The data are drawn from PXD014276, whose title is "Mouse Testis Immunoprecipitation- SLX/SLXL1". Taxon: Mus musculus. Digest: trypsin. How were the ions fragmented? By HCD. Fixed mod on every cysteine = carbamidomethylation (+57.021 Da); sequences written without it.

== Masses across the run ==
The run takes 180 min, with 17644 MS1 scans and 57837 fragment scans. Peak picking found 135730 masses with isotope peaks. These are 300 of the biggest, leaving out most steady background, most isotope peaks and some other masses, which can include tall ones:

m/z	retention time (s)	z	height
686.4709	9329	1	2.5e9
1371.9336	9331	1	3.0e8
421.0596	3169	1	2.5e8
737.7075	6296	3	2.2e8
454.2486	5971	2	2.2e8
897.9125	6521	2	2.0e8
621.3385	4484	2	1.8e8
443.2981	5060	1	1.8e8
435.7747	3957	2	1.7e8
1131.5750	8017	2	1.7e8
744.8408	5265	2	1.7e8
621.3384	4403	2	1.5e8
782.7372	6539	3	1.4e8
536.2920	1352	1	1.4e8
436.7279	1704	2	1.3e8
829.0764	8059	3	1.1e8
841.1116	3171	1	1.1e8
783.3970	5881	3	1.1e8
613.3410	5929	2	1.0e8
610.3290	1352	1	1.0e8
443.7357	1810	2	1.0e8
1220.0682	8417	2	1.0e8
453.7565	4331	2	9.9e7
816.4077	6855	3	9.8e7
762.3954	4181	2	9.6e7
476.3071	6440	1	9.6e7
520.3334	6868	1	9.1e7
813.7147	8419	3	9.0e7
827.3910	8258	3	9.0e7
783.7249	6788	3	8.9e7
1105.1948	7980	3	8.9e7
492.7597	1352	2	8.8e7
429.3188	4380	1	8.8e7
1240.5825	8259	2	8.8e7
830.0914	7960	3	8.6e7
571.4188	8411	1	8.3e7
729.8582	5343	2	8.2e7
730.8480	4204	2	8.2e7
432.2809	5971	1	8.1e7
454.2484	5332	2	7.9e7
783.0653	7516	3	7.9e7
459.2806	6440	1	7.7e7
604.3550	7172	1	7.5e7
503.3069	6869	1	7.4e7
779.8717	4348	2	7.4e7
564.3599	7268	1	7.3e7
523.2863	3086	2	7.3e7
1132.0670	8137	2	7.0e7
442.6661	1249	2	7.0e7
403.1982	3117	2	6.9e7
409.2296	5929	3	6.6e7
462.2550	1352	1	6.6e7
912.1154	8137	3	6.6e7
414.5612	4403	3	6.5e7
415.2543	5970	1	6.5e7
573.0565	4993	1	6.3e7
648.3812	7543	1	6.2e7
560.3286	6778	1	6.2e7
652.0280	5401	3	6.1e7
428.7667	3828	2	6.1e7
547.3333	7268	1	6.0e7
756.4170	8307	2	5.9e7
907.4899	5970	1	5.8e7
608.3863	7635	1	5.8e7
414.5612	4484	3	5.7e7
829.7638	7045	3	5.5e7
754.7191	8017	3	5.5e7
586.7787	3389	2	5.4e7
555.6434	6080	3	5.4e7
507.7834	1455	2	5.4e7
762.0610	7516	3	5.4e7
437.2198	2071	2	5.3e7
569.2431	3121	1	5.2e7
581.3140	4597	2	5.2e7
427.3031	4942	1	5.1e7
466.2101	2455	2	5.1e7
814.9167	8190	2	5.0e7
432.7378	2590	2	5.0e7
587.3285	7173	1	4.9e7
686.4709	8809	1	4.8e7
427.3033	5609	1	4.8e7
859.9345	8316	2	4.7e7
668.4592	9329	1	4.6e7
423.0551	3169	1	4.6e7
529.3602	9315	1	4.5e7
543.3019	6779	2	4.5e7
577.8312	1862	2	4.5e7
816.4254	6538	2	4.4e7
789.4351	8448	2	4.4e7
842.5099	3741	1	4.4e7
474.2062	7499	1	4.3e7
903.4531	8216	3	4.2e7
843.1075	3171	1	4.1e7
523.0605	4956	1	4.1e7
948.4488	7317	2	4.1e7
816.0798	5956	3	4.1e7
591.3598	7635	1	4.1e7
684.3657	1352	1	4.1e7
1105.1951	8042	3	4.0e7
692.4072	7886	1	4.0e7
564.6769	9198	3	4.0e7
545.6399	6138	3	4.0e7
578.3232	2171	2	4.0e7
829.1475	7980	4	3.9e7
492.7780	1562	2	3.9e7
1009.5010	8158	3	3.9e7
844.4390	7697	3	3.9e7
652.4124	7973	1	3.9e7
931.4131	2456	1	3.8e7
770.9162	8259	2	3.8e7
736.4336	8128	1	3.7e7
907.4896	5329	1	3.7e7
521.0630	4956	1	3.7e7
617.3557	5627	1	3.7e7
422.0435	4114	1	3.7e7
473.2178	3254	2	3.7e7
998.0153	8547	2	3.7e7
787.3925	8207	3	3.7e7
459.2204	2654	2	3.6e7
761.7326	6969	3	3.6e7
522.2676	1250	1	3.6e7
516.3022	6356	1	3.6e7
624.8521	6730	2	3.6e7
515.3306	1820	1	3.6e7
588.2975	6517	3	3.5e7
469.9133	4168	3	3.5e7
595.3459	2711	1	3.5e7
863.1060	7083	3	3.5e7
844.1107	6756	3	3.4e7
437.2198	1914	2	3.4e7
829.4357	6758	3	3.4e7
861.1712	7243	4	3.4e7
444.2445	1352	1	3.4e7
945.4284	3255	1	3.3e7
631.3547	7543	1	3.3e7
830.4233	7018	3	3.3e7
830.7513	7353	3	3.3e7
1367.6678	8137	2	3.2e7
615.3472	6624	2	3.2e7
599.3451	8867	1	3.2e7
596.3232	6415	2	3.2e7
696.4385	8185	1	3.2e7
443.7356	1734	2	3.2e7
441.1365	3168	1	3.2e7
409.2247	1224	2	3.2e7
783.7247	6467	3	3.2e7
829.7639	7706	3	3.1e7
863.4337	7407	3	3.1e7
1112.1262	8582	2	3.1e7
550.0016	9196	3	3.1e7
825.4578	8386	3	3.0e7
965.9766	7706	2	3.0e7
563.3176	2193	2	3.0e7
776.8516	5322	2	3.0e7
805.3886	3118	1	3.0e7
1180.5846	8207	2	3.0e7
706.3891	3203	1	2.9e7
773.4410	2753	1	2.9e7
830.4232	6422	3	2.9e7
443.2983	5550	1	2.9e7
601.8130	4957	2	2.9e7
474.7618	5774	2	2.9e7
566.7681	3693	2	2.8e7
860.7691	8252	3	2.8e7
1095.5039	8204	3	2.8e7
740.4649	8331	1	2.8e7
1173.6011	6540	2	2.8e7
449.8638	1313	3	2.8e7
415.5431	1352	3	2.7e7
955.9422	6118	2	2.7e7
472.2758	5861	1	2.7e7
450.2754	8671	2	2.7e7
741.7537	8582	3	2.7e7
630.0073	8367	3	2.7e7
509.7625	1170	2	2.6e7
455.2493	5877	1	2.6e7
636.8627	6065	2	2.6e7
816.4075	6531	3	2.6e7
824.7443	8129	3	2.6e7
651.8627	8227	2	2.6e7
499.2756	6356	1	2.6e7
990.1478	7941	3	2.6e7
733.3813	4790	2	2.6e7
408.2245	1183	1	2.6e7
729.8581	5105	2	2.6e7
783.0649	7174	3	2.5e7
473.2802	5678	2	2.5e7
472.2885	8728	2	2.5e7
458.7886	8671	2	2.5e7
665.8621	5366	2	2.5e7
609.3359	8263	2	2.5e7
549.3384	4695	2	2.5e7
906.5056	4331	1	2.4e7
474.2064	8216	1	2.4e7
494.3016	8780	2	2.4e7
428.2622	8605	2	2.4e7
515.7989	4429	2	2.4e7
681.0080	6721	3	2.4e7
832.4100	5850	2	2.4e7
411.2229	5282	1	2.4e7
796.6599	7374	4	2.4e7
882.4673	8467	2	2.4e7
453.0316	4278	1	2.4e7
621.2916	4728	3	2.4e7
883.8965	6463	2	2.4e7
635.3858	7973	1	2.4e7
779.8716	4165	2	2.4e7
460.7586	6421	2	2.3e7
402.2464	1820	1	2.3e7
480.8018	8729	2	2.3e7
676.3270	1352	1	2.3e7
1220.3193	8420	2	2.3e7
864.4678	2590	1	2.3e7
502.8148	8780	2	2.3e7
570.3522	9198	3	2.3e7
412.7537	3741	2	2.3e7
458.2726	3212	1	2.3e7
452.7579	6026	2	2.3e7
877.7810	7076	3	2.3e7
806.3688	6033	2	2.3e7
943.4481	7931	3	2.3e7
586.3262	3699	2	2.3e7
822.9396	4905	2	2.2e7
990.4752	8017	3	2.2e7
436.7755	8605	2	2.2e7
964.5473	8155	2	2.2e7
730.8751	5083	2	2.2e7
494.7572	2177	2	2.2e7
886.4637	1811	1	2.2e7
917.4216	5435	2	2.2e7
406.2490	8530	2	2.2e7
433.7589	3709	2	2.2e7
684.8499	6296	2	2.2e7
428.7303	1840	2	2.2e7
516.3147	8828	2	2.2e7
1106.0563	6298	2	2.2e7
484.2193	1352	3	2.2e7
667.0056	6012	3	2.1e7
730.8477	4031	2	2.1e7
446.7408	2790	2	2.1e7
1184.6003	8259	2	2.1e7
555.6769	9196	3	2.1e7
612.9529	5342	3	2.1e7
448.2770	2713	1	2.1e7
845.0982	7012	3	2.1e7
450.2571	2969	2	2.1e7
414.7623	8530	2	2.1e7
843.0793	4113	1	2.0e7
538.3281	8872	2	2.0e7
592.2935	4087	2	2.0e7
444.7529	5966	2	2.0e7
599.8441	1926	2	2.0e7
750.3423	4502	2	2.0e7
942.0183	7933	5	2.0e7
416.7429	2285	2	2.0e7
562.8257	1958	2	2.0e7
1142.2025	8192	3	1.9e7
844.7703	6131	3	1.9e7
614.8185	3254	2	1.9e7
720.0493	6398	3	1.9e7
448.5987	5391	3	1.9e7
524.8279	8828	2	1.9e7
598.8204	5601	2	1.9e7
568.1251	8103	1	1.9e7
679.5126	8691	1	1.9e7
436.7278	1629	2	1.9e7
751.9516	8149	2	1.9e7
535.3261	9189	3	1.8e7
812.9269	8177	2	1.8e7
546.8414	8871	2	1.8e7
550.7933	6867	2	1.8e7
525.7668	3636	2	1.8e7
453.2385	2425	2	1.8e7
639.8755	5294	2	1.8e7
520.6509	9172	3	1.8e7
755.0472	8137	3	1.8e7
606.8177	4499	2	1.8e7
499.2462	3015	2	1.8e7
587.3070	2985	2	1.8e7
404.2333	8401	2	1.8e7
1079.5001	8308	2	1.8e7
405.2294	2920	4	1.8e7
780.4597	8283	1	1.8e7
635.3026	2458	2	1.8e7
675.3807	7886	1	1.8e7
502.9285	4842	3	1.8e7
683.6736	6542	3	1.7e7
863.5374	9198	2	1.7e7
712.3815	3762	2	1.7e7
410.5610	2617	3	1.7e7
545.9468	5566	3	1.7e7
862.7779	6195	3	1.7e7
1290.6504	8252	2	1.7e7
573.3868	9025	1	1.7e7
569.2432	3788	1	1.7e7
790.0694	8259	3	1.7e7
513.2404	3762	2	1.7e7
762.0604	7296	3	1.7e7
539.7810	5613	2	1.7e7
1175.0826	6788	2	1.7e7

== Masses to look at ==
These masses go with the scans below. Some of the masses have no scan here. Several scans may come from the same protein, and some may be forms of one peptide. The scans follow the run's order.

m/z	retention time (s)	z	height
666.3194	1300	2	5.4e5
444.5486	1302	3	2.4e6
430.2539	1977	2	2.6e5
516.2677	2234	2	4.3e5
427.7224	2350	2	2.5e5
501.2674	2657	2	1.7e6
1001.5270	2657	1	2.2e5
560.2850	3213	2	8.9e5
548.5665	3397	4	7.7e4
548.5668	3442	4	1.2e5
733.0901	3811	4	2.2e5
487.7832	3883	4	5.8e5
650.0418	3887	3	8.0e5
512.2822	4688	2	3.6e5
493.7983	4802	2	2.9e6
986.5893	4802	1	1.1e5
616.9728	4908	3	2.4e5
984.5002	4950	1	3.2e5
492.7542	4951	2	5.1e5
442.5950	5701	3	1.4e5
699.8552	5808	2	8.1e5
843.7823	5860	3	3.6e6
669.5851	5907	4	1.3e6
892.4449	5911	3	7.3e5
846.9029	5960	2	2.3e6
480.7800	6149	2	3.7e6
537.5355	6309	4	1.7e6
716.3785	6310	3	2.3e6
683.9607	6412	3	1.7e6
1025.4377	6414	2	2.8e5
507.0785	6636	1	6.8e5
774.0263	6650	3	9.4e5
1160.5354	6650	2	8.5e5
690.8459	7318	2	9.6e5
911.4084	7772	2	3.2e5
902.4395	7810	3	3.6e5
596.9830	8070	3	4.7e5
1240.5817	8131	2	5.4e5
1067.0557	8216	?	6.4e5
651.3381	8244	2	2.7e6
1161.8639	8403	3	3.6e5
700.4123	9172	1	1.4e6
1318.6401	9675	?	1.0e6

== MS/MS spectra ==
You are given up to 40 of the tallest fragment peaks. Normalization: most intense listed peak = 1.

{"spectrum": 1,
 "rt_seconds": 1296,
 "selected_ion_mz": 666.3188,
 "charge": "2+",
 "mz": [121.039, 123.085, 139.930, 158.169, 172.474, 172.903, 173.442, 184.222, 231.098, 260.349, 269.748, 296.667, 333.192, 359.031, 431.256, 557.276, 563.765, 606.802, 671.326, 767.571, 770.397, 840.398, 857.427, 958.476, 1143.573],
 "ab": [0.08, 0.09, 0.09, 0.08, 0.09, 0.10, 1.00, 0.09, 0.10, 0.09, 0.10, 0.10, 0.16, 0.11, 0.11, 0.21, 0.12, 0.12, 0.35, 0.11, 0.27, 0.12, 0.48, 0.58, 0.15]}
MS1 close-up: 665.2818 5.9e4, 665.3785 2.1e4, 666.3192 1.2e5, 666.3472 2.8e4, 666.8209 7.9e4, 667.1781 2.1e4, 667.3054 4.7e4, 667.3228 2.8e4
Sequence: TSGQTSVNAHSSR
Assignment confidence: 90%
From: Kinesin-like protein KIF2B (Kif2b, Q8C0N1)
Peak annotations:
y6 671.33
y7 770.40
y8 857.43
y9 958.48
y8-NH3 840.40
y11-NH3++ 563.77

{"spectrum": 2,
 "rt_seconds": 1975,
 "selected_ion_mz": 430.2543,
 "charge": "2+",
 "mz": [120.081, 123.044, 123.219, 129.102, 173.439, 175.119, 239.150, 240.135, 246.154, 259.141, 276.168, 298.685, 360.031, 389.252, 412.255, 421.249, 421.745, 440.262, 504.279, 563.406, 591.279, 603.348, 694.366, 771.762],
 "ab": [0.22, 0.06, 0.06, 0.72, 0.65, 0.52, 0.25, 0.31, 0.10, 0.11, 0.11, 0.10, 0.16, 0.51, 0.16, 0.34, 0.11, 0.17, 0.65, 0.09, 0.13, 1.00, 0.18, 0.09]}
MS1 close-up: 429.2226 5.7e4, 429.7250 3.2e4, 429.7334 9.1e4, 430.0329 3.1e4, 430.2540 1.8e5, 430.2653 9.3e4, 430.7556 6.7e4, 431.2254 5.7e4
Sequence: QKVDLTR
Assignment confidence: 99%
From: Kinesin-like protein KIF2B (Kif2b, Q8C0N1) (or a close relative)
Peak annotations:
y1 175.12
y2 276.17
y3 389.25
y4 504.28
y5 603.35
y2-NH3 259.14
b2-H2O 239.15
b2-NH3 240.14
precursor-H2O++ 421.25
precursor-NH3++ 421.75

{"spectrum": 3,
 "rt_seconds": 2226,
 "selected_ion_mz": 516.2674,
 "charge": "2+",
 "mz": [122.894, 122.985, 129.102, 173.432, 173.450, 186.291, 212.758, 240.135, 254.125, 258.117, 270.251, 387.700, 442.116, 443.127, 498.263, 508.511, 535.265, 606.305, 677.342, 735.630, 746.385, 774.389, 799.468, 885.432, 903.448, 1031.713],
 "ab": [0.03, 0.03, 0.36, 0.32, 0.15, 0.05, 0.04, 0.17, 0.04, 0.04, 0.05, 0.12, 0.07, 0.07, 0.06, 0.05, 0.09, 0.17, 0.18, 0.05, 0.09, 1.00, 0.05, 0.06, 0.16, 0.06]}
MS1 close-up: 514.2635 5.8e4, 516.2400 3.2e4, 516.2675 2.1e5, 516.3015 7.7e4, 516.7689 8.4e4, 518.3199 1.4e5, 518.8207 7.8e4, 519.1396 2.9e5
Sequence: KEPAASWSR
Assignment confidence: 99%
From: Kinesin-like protein KIF2B (Kif2b, Q8C0N1)
Peak annotations:
y4 535.27
y5 606.31
y6 677.34
y7 774.39
y7++ 387.70
y8 903.45
y8-H2O 885.43
b2-H2O 240.14

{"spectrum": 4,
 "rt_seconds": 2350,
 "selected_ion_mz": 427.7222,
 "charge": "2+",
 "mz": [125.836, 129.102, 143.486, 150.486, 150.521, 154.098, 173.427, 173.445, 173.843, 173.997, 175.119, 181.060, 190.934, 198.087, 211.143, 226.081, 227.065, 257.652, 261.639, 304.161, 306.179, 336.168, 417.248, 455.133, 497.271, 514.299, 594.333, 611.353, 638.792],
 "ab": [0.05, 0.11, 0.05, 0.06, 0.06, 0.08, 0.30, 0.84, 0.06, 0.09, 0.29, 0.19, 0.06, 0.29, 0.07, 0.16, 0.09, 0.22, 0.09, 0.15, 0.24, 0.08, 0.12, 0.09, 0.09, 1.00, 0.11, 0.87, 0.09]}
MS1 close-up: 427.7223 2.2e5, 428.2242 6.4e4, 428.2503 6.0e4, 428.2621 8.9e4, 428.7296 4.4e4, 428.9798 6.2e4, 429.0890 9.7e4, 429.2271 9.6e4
Sequence: QDPPIER
Assignment confidence: 99%
From: DnaJ homolog subfamily B member 13 (Dnajb13, Q80Y75)
Peak annotations:
y1 175.12
y2 304.16
y3 417.25
y4 514.30
y4++ 257.65
y5 611.35
y5++ 306.18
y4-NH3 497.27
b2-H2O 226.08
b2-NH3 227.07
PI internal 211.14

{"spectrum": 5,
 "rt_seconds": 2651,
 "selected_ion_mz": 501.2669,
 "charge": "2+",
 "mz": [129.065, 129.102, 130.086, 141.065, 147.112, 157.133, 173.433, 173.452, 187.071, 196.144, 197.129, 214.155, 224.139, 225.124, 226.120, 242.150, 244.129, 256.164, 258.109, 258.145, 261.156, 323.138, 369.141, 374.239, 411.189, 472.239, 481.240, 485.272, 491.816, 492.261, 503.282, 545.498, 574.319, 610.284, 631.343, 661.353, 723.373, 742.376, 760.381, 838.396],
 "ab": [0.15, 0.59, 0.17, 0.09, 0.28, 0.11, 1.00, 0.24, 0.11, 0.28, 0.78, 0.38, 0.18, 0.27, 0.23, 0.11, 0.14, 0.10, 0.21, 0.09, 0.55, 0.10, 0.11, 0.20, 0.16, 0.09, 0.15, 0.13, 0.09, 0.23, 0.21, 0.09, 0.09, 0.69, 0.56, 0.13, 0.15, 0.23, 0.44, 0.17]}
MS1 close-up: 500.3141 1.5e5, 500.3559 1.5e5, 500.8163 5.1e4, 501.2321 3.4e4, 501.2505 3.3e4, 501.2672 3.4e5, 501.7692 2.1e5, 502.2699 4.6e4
Sequence: QLEGAEINK
Assignment confidence: 99%
From: Kinesin-like protein KIF2B (Kif2b, Q8C0N1)
Peak annotations:
y1 147.11
y2 261.16
y3 374.24
y4 503.28
y5 574.32
y6 631.34
y7 760.38
b2 242.15
y1-H2O 129.10
y1-NH3 130.09
y2-NH3 244.13
y4-H2O 485.27
y7-H2O 742.38
b2-H2O 224.14
b2-NH3 225.12
b4-NH3 411.19
b5-H2O 481.24
b6-H2O 610.28
b7-H2O 723.37
b8-NH3 838.40
a2 214.16
precursor-H2O++ 492.26
GA internal 129.07
EG internal 187.07
EGA internal 258.11

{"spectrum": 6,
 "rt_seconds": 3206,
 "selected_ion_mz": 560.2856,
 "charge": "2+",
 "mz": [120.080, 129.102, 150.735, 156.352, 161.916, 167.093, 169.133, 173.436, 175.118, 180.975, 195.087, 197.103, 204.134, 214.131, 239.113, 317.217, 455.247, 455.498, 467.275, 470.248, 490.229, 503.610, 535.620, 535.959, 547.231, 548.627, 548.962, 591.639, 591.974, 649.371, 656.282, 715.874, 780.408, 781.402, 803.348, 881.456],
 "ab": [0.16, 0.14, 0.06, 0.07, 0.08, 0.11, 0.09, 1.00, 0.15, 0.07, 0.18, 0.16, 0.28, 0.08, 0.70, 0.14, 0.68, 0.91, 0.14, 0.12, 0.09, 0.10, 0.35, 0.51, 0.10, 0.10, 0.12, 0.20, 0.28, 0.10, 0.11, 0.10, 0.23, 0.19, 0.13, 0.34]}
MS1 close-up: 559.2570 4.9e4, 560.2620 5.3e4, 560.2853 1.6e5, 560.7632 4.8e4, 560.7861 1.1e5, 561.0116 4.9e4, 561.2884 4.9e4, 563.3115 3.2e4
Sequence: THTMGGAFLGK
Assignment confidence: 99%
From: Kinesin-like protein KIF2B (Kif2b, Q8C0N1)
Peak annotations:
y2 204.13
y3 317.22
y7 649.37
y8 780.41
y9 881.46
b2 239.11
b7 656.28
b8 803.35
y1-H2O 129.10
immonium F 120.08

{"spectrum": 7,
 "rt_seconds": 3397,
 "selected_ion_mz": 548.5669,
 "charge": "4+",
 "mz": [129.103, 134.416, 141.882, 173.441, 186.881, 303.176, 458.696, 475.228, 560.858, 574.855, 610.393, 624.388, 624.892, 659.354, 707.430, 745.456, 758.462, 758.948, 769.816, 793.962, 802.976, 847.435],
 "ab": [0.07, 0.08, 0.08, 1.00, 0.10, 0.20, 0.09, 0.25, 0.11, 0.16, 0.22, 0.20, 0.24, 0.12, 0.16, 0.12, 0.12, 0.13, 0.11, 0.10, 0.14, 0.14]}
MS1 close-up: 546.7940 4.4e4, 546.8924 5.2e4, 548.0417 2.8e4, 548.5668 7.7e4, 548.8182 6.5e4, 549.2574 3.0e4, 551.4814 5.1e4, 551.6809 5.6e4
Sequence: SRRPLRPVSVVPSTAIGDQR
Assignment confidence: 90%
From: Kinesin-like protein KIF2B (Kif2b, Q8C0N1)
Peak annotations:
y2 303.18
y4 475.23
y6 659.35
y8 847.44
b10++ 574.86
b11++ 624.39
b13-H2O++ 707.43
b15-NH3++ 793.96
b11++ iso1 624.89

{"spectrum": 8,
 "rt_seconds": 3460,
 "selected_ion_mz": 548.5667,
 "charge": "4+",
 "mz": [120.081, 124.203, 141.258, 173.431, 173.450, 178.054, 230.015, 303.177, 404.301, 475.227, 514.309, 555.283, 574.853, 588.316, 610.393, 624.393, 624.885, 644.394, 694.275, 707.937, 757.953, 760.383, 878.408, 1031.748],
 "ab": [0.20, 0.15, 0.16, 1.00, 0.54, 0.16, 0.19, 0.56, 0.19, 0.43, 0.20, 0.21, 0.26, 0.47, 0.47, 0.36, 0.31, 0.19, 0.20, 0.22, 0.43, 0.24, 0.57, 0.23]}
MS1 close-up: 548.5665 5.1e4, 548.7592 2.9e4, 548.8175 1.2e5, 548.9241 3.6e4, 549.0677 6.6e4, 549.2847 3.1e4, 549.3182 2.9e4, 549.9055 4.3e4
The same precursor as scan 7. Recurring here: that scan's b10++, b11++, y2 and y4.
Sequence: SRRPLRPVSVVPSTAIGDQR
Assignment confidence: 90%
From: Kinesin-like protein KIF2B (Kif2b, Q8C0N1)
Peak annotations:
y2 303.18
y4 475.23
y5 588.32
y7 760.38
b10++ 574.85
b11++ 624.39
b14-H2O++ 757.95

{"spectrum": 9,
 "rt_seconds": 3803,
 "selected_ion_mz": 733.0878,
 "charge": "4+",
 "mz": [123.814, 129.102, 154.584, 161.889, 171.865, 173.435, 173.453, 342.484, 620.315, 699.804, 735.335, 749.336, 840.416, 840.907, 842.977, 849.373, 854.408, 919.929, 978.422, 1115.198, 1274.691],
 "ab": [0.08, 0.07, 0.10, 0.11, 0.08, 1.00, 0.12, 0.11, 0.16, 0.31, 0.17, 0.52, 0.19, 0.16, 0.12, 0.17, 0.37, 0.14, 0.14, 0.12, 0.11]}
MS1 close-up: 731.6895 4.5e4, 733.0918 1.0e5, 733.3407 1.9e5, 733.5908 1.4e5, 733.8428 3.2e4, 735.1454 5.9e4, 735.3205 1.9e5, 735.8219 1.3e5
Sequence: PYHHCVSPPGHEVPLMIENDNTNSGK
Assignment confidence: 90%
From: Kinesin-like protein KIF2B (Kif2b, Q8C0N1)
Peak annotations:
y7 735.34
y8 849.37
b8 978.42
b12++ 699.80
b13++ 749.34
b15++ 854.41
b16++ 919.93
y1-H2O 129.10

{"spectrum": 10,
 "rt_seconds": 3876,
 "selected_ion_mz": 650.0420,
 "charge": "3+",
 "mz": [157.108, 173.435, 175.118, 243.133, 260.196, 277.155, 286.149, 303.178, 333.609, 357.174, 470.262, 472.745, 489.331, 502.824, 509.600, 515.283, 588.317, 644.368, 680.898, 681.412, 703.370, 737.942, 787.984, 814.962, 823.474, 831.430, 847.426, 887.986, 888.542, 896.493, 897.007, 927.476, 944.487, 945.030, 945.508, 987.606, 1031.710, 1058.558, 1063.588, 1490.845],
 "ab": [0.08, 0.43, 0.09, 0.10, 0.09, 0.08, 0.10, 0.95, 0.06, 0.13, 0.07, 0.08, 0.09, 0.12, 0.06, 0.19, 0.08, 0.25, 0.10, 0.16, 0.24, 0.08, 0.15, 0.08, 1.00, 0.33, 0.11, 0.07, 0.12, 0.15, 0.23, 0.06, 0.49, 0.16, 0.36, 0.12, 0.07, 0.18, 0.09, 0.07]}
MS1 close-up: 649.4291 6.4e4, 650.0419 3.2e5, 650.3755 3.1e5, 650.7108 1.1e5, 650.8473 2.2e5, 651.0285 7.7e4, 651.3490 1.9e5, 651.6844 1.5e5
Against scan 8, the neutral mass is about 243.13 Da lighter. Shared peaks include that scan's y2 and y5. Moved by the same mass, divided by the ion's charge: scan 8's b11++ to 502.82 (b9++ here).
Sequence: RPLRPVSVVPSTAIGDQR
Assignment confidence: 90%
From: Kinesin-like protein KIF2B (Kif2b, Q8C0N1)
Peak annotations:
y1 175.12
y2 303.18
y5 588.32
y8 847.43
y9 944.49
y9++ 472.75
y17++ 896.49
b9++ 502.82
b13++ 680.90
b16++ 823.47
y1-H2O 157.11
y2-NH3 286.15
y17-NH3++ 887.99
b8-NH3 888.54
b9-NH3 987.61
b16-NH3++ 814.96
precursor-NH3+++ 644.37
PSTAI internal 470.26

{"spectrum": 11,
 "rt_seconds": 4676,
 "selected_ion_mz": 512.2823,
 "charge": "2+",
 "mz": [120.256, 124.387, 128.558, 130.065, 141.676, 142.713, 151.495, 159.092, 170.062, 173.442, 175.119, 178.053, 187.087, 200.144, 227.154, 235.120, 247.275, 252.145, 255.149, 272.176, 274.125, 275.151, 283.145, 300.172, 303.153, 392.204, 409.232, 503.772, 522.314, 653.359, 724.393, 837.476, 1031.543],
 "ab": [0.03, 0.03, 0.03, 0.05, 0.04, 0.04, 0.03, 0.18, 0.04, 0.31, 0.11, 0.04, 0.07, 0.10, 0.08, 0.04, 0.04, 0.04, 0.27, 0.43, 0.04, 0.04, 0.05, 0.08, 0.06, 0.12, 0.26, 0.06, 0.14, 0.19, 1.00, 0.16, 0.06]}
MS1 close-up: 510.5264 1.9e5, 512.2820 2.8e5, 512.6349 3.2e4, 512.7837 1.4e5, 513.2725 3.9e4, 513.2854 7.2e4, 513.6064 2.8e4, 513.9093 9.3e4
Sequence: WIAMIPHR
Assignment confidence: 99%
From: Kinesin-like protein KIF2B (Kif2b, Q8C0N1)
Peak annotations:
y1 175.12
y3 409.23
y4 522.31
y5 653.36
y6 724.39
y7 837.48
b2 300.17
y3-NH3 392.20
a2 272.18
precursor-NH3++ 503.77
PH internal 235.12
immonium W 159.09

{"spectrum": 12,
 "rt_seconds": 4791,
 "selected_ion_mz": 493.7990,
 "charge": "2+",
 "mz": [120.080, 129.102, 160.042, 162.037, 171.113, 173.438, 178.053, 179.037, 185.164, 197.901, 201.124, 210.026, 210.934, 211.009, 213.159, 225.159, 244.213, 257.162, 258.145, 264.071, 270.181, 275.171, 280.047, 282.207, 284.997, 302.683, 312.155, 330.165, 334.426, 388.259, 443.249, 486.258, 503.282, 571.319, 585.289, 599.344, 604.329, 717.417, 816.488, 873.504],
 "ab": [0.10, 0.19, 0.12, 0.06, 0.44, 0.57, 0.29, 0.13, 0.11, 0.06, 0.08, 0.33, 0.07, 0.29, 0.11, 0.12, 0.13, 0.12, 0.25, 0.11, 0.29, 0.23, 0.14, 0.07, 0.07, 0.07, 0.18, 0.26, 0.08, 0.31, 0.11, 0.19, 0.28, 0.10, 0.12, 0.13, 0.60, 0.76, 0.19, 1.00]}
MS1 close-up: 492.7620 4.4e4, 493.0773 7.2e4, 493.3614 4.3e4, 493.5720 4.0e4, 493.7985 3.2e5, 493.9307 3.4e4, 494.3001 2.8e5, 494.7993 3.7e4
Sequence: IGVLTDIQK
Assignment confidence: 99%
From: Kinesin-like protein KIF2B (Kif2b, Q8C0N1)
Peak annotations:
y2 275.17
y3 388.26
y4 503.28
y5 604.33
y6 717.42
y7 816.49
y8 873.50
b2 171.11
b3 270.18
b6 599.34
y1-H2O 129.10
y2-H2O 257.16
y2-NH3 258.15
y4-NH3 486.26
VL-CO internal 185.16
VL internal 213.16
LTD-H2O internal 312.16
LTD internal 330.17
LTDI internal 443.25

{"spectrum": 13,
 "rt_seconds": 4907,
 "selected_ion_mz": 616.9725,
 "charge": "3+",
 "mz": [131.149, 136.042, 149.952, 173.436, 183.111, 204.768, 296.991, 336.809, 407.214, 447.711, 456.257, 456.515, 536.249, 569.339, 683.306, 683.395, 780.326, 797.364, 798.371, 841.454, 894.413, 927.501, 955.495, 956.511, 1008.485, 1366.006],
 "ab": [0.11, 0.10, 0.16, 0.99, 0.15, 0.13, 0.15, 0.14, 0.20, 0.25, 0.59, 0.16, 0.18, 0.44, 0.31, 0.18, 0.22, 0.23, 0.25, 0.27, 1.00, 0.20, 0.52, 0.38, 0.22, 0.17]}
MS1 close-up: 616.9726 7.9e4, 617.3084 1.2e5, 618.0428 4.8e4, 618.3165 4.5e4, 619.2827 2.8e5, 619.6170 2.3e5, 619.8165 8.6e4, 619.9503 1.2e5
Sequence: RALDINTGNPNFETMR
Assignment confidence: 99%
From: Kinesin-like protein KIF2B (Kif2b, Q8C0N1)
Peak annotations:
y4 536.25
y6 797.36
y7 894.41
y7++ 447.71
b4 456.26
b5 569.34
b8 841.45
b9 955.50
a9 927.50

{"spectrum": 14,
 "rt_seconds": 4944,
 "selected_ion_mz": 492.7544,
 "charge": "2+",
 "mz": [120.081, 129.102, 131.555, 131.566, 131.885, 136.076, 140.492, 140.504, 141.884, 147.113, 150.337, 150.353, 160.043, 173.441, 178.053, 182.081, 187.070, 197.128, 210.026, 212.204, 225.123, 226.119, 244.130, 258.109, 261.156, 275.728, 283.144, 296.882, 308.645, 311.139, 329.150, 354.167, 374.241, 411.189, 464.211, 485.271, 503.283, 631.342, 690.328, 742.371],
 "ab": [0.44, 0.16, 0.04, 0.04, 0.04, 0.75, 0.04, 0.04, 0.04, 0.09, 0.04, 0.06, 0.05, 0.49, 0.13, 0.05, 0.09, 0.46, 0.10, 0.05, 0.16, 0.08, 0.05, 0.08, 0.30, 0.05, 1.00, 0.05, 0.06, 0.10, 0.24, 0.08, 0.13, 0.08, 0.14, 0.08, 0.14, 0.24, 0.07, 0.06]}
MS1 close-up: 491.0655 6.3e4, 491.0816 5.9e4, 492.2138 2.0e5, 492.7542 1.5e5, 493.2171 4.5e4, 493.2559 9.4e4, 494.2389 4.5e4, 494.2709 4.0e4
Compared with scan 5, the neutral mass is about 17.03 Da lighter. Shared peaks include scan 5's y1, y2, y3, y4 and y6. Moved by the same mass: scan 5's b2 to 225.12.
Sequence: (pyro)-QLEGAEINK
Assignment confidence: 99%
From: Kinesin-like protein KIF2B (Kif2b, Q8C0N1)
Peak annotations:
y1 147.11
y2 261.16
y3 374.24
y4 503.28
y6 631.34
b2 225.12
b3 354.17
b4 411.19
y1-H2O 129.10
y2-NH3 244.13
y4-H2O 485.27
y7-H2O 742.37
b5-H2O 464.21
a2 197.13
EGA internal 258.11

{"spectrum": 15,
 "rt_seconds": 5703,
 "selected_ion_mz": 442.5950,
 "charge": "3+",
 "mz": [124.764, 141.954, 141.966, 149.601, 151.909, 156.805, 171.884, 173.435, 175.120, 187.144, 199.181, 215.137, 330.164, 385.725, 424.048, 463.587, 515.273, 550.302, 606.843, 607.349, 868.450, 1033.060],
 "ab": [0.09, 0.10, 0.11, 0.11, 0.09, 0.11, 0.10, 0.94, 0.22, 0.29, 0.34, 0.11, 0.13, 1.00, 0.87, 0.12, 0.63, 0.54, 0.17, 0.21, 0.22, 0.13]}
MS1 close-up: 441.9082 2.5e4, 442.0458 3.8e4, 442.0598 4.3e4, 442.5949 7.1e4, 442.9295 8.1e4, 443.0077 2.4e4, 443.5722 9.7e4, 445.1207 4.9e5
Sequence: ILTIDVRPGWR
Assignment confidence: 99%
From: DnaJ homolog subfamily B member 13 (Dnajb13, Q80Y75)
Peak annotations:
y1 175.12
y4 515.27
y6++ 385.73
y9++ 550.30
y10++ 606.84
y7-NH3 868.45
a2 199.18
LT-CO internal 187.14
LT internal 215.14
TID internal 330.16
y10++ iso1 607.35

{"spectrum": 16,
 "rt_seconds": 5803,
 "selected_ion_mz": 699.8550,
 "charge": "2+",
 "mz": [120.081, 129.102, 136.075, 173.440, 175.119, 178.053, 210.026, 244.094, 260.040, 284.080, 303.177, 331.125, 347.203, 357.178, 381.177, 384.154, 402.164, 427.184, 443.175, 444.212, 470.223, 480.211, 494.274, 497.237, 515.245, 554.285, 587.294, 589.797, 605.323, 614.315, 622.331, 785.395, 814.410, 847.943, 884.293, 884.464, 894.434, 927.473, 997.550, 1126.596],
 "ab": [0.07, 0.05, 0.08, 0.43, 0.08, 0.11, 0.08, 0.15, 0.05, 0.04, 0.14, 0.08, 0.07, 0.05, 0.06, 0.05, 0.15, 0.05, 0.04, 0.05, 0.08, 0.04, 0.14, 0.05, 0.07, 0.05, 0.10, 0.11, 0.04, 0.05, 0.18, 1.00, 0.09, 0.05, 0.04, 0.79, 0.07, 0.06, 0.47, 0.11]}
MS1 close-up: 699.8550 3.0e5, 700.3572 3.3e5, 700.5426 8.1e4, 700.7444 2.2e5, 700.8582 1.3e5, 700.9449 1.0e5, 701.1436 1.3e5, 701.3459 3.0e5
Sequence: ASNELVYQFTAR
Assignment confidence: 99%
From: Kinesin-like protein KIF2B (Kif2b, Q8C0N1)
Peak annotations:
y1 175.12
y3 347.20
y4 494.27
y5 622.33
y6 785.40
y7 884.46
y8 997.55
y9 1126.60
b4 402.16
b5 515.25
b6 614.32
b4-H2O 384.15
b5-H2O 497.24
NE internal 244.09
SNE internal 331.13
NEL internal 357.18
SNEL internal 444.21
immonium F 120.08
immonium Y 136.08

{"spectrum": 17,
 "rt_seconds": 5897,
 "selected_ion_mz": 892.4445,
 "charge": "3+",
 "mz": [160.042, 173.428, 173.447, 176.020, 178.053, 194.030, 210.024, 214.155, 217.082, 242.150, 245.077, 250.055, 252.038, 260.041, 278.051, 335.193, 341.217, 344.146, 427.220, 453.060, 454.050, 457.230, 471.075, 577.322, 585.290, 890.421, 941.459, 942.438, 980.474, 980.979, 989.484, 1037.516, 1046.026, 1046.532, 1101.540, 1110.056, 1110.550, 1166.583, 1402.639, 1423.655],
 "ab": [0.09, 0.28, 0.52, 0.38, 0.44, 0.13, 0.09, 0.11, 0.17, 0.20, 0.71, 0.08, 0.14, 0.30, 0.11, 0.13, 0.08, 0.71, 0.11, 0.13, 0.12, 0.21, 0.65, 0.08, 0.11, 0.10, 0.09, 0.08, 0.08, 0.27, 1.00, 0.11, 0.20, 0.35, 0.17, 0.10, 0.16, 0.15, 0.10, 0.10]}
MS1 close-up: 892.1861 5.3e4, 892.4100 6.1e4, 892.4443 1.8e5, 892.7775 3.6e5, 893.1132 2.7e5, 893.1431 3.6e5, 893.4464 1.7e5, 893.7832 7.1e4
Sequence: DEVIQIPTVEKEEEKESDELTSK
Assignment confidence: 90%
From: Kinesin-like protein KIF2B (Kif2b, Q8C0N1)
Peak annotations:
y3 335.19
y5 577.32
y12 1423.66
y15++ 890.42
y17++ 989.48
y18++ 1046.03
y19++ 1110.06
y20++ 1166.58
b2 245.08
b3 344.15
b4 457.23
b5 585.29
y17-H2O++ 980.47
y17-NH3++ 980.98
y18-NH3++ 1037.52
y19-NH3++ 1101.54
a2 217.08
IQ-CO internal 214.16
IQ internal 242.15
VIQ internal 341.22
PTVE internal 427.22
y18++ iso1 1046.53
y19++ iso1 1110.55

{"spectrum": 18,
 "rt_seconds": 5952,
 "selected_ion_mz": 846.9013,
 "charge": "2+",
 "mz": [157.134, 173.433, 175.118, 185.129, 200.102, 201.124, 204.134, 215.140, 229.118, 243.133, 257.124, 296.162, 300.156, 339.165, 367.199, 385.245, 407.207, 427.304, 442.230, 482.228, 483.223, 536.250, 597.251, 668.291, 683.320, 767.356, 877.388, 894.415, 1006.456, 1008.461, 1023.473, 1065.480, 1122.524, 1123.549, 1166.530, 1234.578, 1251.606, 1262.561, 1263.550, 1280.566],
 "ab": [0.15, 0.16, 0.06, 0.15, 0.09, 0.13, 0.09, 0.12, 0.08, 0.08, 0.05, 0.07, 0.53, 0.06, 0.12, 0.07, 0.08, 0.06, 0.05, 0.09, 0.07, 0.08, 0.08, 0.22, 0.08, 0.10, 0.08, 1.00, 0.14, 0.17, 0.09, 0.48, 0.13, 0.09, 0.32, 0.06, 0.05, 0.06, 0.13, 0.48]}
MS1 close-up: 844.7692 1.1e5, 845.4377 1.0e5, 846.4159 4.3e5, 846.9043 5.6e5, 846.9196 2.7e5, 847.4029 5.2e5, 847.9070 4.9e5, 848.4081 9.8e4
Relative to scan 13, the neutral mass is about 156.11 Da lighter. The peaks in common include that scan's y4 and y7. Shifted by that mass: that scan's b4 to 300.16 (b3 here).
Sequence: ALDINTGNPNFETMR
Assignment confidence: 99%
From: Kinesin-like protein KIF2B (Kif2b, Q8C0N1)
Peak annotations:
y1 175.12
y3 407.21
y4 536.25
y5 683.32
y7 894.42
y8 1008.46
y9 1065.48
y10 1166.53
y11 1280.57
b2 185.13
b3 300.16
y7-NH3 877.39
y11-H2O 1262.56
y11-NH3 1263.55
a2 157.13
LD-CO internal 201.12
LD internal 229.12
Likely interfering peptide: ELAQQVQQVADDYGK, 2+, precursor 846.42. Ions: y2 204.13, b2 243.13, y3 367.20, b4 442.23, y4 482.23, y5 597.25, y6 668.29, y7 767.36, y9 1023.47

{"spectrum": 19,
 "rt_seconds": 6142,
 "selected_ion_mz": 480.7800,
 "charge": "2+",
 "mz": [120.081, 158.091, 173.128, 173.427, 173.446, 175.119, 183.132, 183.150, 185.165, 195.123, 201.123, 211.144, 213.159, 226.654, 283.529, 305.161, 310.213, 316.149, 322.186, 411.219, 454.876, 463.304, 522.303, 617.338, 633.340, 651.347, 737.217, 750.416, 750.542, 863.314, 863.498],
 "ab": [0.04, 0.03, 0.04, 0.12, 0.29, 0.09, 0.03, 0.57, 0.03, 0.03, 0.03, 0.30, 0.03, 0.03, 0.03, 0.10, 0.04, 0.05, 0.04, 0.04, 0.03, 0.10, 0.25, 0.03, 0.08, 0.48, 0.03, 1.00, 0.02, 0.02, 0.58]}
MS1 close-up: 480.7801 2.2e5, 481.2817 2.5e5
Sequence: PLVESIFR
Assignment confidence: 99%
From: Kinesin-like protein KIF2B (Kif2b, Q8C0N1)
Peak annotations:
y1 175.12
y2 322.19
y4 522.30
y5 651.35
y6 750.42
y7 863.50
b2 211.14
b3 310.21
y1-NH3 158.09
y2-NH3 305.16
y5-H2O 633.34
a2 183.15
SI-CO internal 173.13
LV-CO internal 185.17
SI internal 201.12
LV internal 213.16
VES internal 316.15
immonium F 120.08

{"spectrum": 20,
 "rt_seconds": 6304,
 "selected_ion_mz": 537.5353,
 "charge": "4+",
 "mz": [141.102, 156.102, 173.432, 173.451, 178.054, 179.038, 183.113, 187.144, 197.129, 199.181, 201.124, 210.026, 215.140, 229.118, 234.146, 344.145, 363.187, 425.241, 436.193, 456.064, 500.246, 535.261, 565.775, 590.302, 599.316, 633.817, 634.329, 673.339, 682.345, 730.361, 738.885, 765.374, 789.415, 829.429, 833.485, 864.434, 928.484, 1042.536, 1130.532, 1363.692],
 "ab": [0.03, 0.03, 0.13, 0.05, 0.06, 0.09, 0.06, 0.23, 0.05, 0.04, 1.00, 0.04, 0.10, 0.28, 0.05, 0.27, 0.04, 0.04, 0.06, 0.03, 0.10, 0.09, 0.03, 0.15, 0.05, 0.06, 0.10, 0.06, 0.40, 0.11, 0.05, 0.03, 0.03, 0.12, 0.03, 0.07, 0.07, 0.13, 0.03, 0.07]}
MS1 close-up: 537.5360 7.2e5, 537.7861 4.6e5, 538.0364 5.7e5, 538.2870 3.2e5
Sequence: DLDIITIPSHNVVMVHESK
Assignment confidence: 99%
From: Kinesin-like protein KIF2B (Kif2b, Q8C0N1)
Peak annotations:
y2 234.15
y3 363.19
y4 500.25
y5 599.32
y6 730.36
y7 829.43
y8 928.48
y9 1042.54
y10++ 590.30
y11++ 633.82
y12 1363.69
y12++ 682.35
y13++ 738.89
y14++ 789.42
b2 229.12
b3 344.15
y12-H2O++ 673.34
a2 201.12
IT-CO internal 187.14
IT-H2O internal 197.13
IT internal 215.14
PSHN internal 436.19
PSHNV internal 535.26
PSHNVV internal 634.33

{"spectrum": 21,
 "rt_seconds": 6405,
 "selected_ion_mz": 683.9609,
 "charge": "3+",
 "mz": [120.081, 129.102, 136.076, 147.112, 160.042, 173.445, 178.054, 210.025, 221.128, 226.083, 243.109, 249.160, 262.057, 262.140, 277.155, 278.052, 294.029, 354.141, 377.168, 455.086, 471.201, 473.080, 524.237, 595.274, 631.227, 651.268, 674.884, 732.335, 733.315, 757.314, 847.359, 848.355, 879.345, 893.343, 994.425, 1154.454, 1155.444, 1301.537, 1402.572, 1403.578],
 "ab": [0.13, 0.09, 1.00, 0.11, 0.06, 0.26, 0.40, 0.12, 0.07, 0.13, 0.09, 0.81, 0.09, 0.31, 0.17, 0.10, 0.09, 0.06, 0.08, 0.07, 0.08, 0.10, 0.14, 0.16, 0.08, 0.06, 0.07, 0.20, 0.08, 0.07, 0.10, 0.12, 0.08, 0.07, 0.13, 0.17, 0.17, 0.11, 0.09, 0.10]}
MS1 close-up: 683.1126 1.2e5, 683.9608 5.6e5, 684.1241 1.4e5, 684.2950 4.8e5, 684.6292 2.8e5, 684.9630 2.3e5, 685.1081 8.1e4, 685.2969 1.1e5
Sequence: YLENQTFCFDHAFDDK
Assignment confidence: 99%
From: Kinesin-like protein KIF2B (Kif2b, Q8C0N1)
Peak annotations:
y1 147.11
y2 262.14
y3 377.17
y4 524.24
y5 595.27
y6 732.34
y7 847.36
y8 994.43
y9 1154.45
y10 1301.54
y10++ 651.27
y11 1402.57
b2 277.16
y1-H2O 129.10
y12-NH3++ 757.31
a2 249.16
NQ internal 243.11
FDHA internal 471.20
immonium F 120.08
immonium Y 136.08
y11 iso1 1403.58

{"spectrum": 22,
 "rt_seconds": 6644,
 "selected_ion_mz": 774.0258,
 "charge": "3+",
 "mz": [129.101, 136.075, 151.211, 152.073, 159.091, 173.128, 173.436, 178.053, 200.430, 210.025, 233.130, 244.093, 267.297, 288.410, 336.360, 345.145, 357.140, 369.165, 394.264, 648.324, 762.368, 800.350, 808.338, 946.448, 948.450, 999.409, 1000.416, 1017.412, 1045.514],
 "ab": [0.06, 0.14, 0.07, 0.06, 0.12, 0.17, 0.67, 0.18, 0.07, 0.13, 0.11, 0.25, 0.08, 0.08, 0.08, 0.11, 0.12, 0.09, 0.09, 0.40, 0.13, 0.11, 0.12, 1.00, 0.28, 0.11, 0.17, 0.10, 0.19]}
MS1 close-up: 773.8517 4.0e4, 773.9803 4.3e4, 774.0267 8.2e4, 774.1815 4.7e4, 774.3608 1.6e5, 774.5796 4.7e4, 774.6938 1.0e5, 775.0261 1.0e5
Sequence: NETPSGDSQTLMIPSNPCLMK
Assignment confidence: 90%
From: Kinesin-like protein KIF2B (Kif2b, Q8C0N1)
Peak annotations:
y5 648.32
y6 762.37
y8 946.45
b2 244.09
b3 345.15
b10 1017.41
y1-H2O 129.10
b10-H2O 999.41
PSGD internal 357.14

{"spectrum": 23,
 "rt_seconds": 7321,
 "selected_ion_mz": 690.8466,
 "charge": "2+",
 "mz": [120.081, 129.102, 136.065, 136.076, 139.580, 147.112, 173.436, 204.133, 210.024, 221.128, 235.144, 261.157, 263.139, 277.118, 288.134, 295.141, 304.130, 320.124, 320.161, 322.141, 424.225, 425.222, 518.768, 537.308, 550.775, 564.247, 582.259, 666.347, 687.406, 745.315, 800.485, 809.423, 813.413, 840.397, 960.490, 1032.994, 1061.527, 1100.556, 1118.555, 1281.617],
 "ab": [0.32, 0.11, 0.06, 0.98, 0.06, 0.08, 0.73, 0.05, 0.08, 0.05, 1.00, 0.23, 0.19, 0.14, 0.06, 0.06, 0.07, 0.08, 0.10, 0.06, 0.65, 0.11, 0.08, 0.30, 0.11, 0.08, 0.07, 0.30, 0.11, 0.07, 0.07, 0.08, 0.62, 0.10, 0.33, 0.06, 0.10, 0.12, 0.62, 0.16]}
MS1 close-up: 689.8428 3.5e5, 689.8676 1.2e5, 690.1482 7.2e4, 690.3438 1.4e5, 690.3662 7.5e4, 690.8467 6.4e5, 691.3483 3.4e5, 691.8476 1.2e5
Sequence: VYGTFFEIYGGK
Assignment confidence: 99%
From: Kinesin-like protein KIF2B (Kif2b, Q8C0N1)
Peak annotations:
y1 147.11
y2 204.13
y3 261.16
y4 424.23
y5 537.31
y6 666.35
y7 813.41
y8 960.49
y9 1061.53
y10 1118.56
y11 1281.62
b2 263.14
b3 320.16
y1-H2O 129.10
y10-H2O 1100.56
y10-H2O++ 550.78
a2 235.14
FE internal 277.12
YGT-H2O internal 304.13
YGT internal 322.14
immonium F 120.08
immonium Y 136.08

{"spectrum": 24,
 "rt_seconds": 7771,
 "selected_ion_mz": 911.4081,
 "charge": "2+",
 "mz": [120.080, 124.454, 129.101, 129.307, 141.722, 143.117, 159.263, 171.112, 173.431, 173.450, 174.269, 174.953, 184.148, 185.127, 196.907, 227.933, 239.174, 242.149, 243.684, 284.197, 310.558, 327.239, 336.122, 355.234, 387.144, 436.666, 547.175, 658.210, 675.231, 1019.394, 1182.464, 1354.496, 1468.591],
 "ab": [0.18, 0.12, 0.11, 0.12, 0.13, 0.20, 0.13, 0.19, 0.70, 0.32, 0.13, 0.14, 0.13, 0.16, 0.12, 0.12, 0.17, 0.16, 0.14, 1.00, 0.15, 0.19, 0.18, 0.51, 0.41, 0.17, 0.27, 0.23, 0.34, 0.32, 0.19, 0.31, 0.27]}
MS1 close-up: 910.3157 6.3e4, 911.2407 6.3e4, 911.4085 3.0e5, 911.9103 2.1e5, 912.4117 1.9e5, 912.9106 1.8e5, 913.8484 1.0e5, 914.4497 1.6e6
Sequence: unassigned

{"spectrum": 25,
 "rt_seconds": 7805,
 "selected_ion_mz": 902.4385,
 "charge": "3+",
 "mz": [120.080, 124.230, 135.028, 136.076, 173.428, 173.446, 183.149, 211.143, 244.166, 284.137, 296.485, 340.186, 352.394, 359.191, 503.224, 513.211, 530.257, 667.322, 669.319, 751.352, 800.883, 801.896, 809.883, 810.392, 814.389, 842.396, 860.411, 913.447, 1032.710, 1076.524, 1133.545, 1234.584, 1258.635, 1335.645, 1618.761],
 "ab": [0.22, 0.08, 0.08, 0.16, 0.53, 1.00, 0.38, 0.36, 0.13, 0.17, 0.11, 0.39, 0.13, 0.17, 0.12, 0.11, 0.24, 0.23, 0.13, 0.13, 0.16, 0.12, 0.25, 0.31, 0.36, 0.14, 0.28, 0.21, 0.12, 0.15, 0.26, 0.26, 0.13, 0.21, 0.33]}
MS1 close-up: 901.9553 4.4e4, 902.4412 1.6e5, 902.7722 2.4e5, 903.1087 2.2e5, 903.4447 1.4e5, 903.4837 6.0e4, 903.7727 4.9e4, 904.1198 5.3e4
Sequence: GGIPLEFGSQTPWTTGYVFHGNPDK
Assignment confidence: 90%
From: DnaJ homolog subfamily B member 13 (Dnajb13, Q80Y75)
Peak annotations:
y3 359.19
y5 530.26
y6 667.32
y7 814.39
y8 913.45
y9 1076.52
y10 1133.55
y11 1234.58
y12 1335.65
y14 1618.76
y14++ 809.88
y15++ 860.41
y14-H2O++ 800.88
IP-CO internal 183.15
IP internal 211.14
PW internal 284.14
PLE internal 340.19
immonium F 120.08
immonium Y 136.08
y14++ iso1 810.39

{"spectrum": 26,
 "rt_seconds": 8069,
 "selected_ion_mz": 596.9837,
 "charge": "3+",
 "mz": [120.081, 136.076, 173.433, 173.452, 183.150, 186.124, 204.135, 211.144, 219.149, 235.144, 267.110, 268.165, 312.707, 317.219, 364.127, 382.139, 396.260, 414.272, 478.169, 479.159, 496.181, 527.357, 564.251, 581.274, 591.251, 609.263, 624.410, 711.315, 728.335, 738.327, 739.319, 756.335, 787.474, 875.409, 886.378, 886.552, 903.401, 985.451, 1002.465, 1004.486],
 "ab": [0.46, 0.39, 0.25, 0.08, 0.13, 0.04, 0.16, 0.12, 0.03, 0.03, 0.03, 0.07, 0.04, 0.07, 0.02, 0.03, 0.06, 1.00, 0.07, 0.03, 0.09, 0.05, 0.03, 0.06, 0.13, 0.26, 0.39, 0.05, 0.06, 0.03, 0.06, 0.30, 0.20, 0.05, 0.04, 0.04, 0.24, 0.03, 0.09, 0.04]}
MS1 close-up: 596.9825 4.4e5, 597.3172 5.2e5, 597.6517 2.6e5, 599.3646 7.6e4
Sequence: EHDNLFFVYPIPLGK
Assignment confidence: 99%
From: DnaJ homolog subfamily B member 13 (Dnajb13, Q80Y75)
Peak annotations:
y2 204.14
y3 317.22
y4 414.27
y5 527.36
y6 624.41
y6++ 312.71
y7 787.47
y8 886.55
b2 267.11
b3 382.14
b4 496.18
b5 609.26
b6 756.34
b7 903.40
b8 1002.47
y2-H2O 186.12
y4-H2O 396.26
b3-H2O 364.13
b4-H2O 478.17
b4-NH3 479.16
b5-H2O 591.25
b6-H2O 738.33
b7-NH3 886.38
b8-NH3 985.45
a5 581.27
a6 728.34
a7 875.41
PI-CO internal 183.15
PI internal 211.14
PLG internal 268.17
immonium F 120.08
immonium Y 136.08

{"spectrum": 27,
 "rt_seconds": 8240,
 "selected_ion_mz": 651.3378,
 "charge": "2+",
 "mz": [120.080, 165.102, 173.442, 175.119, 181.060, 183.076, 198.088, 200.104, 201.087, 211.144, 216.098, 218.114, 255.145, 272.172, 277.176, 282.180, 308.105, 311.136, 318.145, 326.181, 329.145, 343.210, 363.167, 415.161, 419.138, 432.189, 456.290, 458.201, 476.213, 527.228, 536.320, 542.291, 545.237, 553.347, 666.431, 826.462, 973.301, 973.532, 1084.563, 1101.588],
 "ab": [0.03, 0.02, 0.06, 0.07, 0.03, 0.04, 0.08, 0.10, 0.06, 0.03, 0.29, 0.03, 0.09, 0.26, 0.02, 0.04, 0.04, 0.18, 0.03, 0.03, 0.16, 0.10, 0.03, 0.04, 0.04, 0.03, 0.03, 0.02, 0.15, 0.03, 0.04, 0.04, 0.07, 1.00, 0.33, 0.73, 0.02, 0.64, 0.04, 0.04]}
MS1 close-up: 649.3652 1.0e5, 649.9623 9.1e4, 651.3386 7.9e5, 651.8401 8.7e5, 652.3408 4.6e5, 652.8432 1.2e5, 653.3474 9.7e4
Sequence: (ac)-ASQFCLPLAPR
Assignment confidence: 99%
From: Kinesin-like protein KIF2B (Kif2b, Q8C0N1)
Peak annotations:
y1 175.12
y2 272.17
y3 343.21
y4 456.29
y5 553.35
y5++ 277.18
y6 666.43
y7 826.46
y8 973.53
y9 1101.59
b2 201.09
b3 329.15
b4 476.21
y2-NH3 255.15
y3-NH3 326.18
y5-NH3 536.32
y9-NH3 1084.56
b2-H2O 183.08
b3-H2O 311.14
b4-H2O 458.20
SQ-H2O internal 198.09
LP internal 211.14
SQ internal 216.10
PLA internal 282.18
FC internal 308.11
SQF internal 363.17
immonium F 120.08

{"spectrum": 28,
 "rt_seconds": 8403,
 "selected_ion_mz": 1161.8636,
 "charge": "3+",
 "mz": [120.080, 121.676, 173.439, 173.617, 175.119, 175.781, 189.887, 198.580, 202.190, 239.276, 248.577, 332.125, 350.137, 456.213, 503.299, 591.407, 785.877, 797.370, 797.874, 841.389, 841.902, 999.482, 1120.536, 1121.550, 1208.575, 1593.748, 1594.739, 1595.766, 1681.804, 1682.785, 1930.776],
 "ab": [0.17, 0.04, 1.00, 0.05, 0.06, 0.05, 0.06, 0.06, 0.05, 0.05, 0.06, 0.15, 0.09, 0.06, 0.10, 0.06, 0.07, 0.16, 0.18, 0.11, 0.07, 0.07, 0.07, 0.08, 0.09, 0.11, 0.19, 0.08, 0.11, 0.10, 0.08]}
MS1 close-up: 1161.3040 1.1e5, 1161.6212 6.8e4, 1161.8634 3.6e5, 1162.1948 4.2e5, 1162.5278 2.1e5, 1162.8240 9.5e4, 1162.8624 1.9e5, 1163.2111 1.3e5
Sequence: DSFIGQNSYTCMIATISPGMTSCENTLNTLR with an M+1 precursor
Assignment confidence: 55%
From: Kinesin-like protein KIF2B (Kif2b, Q8C0N1), if the peptide is right
Peak annotations:
y1 175.12
y4 503.30
y9 1120.54
y14 1593.75
y14++ 797.37
b3 350.14
b3-H2O 332.13
immonium F 120.08
y14++ iso1 797.87
y14 iso1 1594.74

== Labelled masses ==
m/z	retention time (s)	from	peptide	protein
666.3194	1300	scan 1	TSGQTSVNAHSSR	Kif2b
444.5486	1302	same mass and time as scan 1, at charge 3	TSGQTSVNAHSSR	Kif2b
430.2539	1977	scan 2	QKVDLTR	Kif2b (or a close relative)
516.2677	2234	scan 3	KEPAASWSR	Kif2b
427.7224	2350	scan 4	QDPPIER	Dnajb13
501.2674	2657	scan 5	QLEGAEINK	Kif2b
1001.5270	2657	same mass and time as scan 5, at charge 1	QLEGAEINK	Kif2b
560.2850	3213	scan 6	THTMGGAFLGK	Kif2b
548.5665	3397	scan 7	SRRPLRPVSVVPSTAIGDQR	Kif2b
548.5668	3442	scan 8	SRRPLRPVSVVPSTAIGDQR	Kif2b
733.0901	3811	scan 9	PYHHCVSPPGHEVPLMIENDNTNSGK	Kif2b
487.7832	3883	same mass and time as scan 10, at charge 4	RPLRPVSVVPSTAIGDQR	Kif2b
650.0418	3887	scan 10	RPLRPVSVVPSTAIGDQR	Kif2b
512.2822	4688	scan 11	WIAMIPHR	Kif2b
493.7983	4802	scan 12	IGVLTDIQK	Kif2b
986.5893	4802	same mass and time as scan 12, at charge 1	IGVLTDIQK	Kif2b
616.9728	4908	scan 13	RALDINTGNPNFETMR	Kif2b
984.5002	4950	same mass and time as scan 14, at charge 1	(pyro)-QLEGAEINK	Kif2b
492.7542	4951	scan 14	(pyro)-QLEGAEINK	Kif2b
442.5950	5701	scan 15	ILTIDVRPGWR	Dnajb13
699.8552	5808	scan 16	ASNELVYQFTAR	Kif2b
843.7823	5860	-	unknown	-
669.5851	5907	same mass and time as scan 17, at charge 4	DEVIQIPTVEKEEEKESDELTSK	Kif2b
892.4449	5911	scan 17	DEVIQIPTVEKEEEKESDELTSK	Kif2b
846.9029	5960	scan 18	ALDINTGNPNFETMR	Kif2b
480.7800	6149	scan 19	PLVESIFR	Kif2b
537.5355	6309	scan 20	DLDIITIPSHNVVMVHESK	Kif2b
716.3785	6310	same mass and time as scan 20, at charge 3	DLDIITIPSHNVVMVHESK	Kif2b
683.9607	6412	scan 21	YLENQTFCFDHAFDDK	Kif2b
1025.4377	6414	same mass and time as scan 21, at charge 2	YLENQTFCFDHAFDDK	Kif2b
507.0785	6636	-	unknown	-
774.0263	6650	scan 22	NETPSGDSQTLMIPSNPCLMK	Kif2b
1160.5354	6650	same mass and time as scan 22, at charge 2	NETPSGDSQTLMIPSNPCLMK	Kif2b
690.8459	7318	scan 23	VYGTFFEIYGGK	Kif2b
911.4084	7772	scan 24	unknown	-
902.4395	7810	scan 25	GGIPLEFGSQTPWTTGYVFHGNPDK	Dnajb13
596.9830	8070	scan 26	EHDNLFFVYPIPLGK	Dnajb13
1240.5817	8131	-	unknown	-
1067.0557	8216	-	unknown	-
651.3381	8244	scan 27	(ac)-ASQFCLPLAPR	Kif2b
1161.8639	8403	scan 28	DSFIGQNSYTCMIATISPGMTSCENTLNTLR with an M+1 precursor (uncertain)	Kif2b, if the peptide is right
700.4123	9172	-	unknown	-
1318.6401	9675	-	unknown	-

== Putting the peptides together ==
- Scans 1, 2, 3, 5, 6, 7, 8, 9, 10, 11, 12, 13, 14, 16, 17, 18, 19, 20, 21, 22, 23 and 27: 20 peptides of Kinesin-like protein KIF2B (Kif2b, Q8C0N1). These scans cover residues 2-12, 91-110, 115-143, 174-189, 232-293, 310-320, 352-363, 412-424, 465-473, 549-574, 579-610 and 644-652 of its 668 residues. 1 of the peptides could also come from a close relative. Scan 28 may belong here too.
- Scans 4, 15, 25 and 26: 4 peptides of DnaJ homolog subfamily B member 13 (Dnajb13, Q80Y75). These scans cover residues 74-98, 136-142, 179-189 and 226-240 of its 316 residues.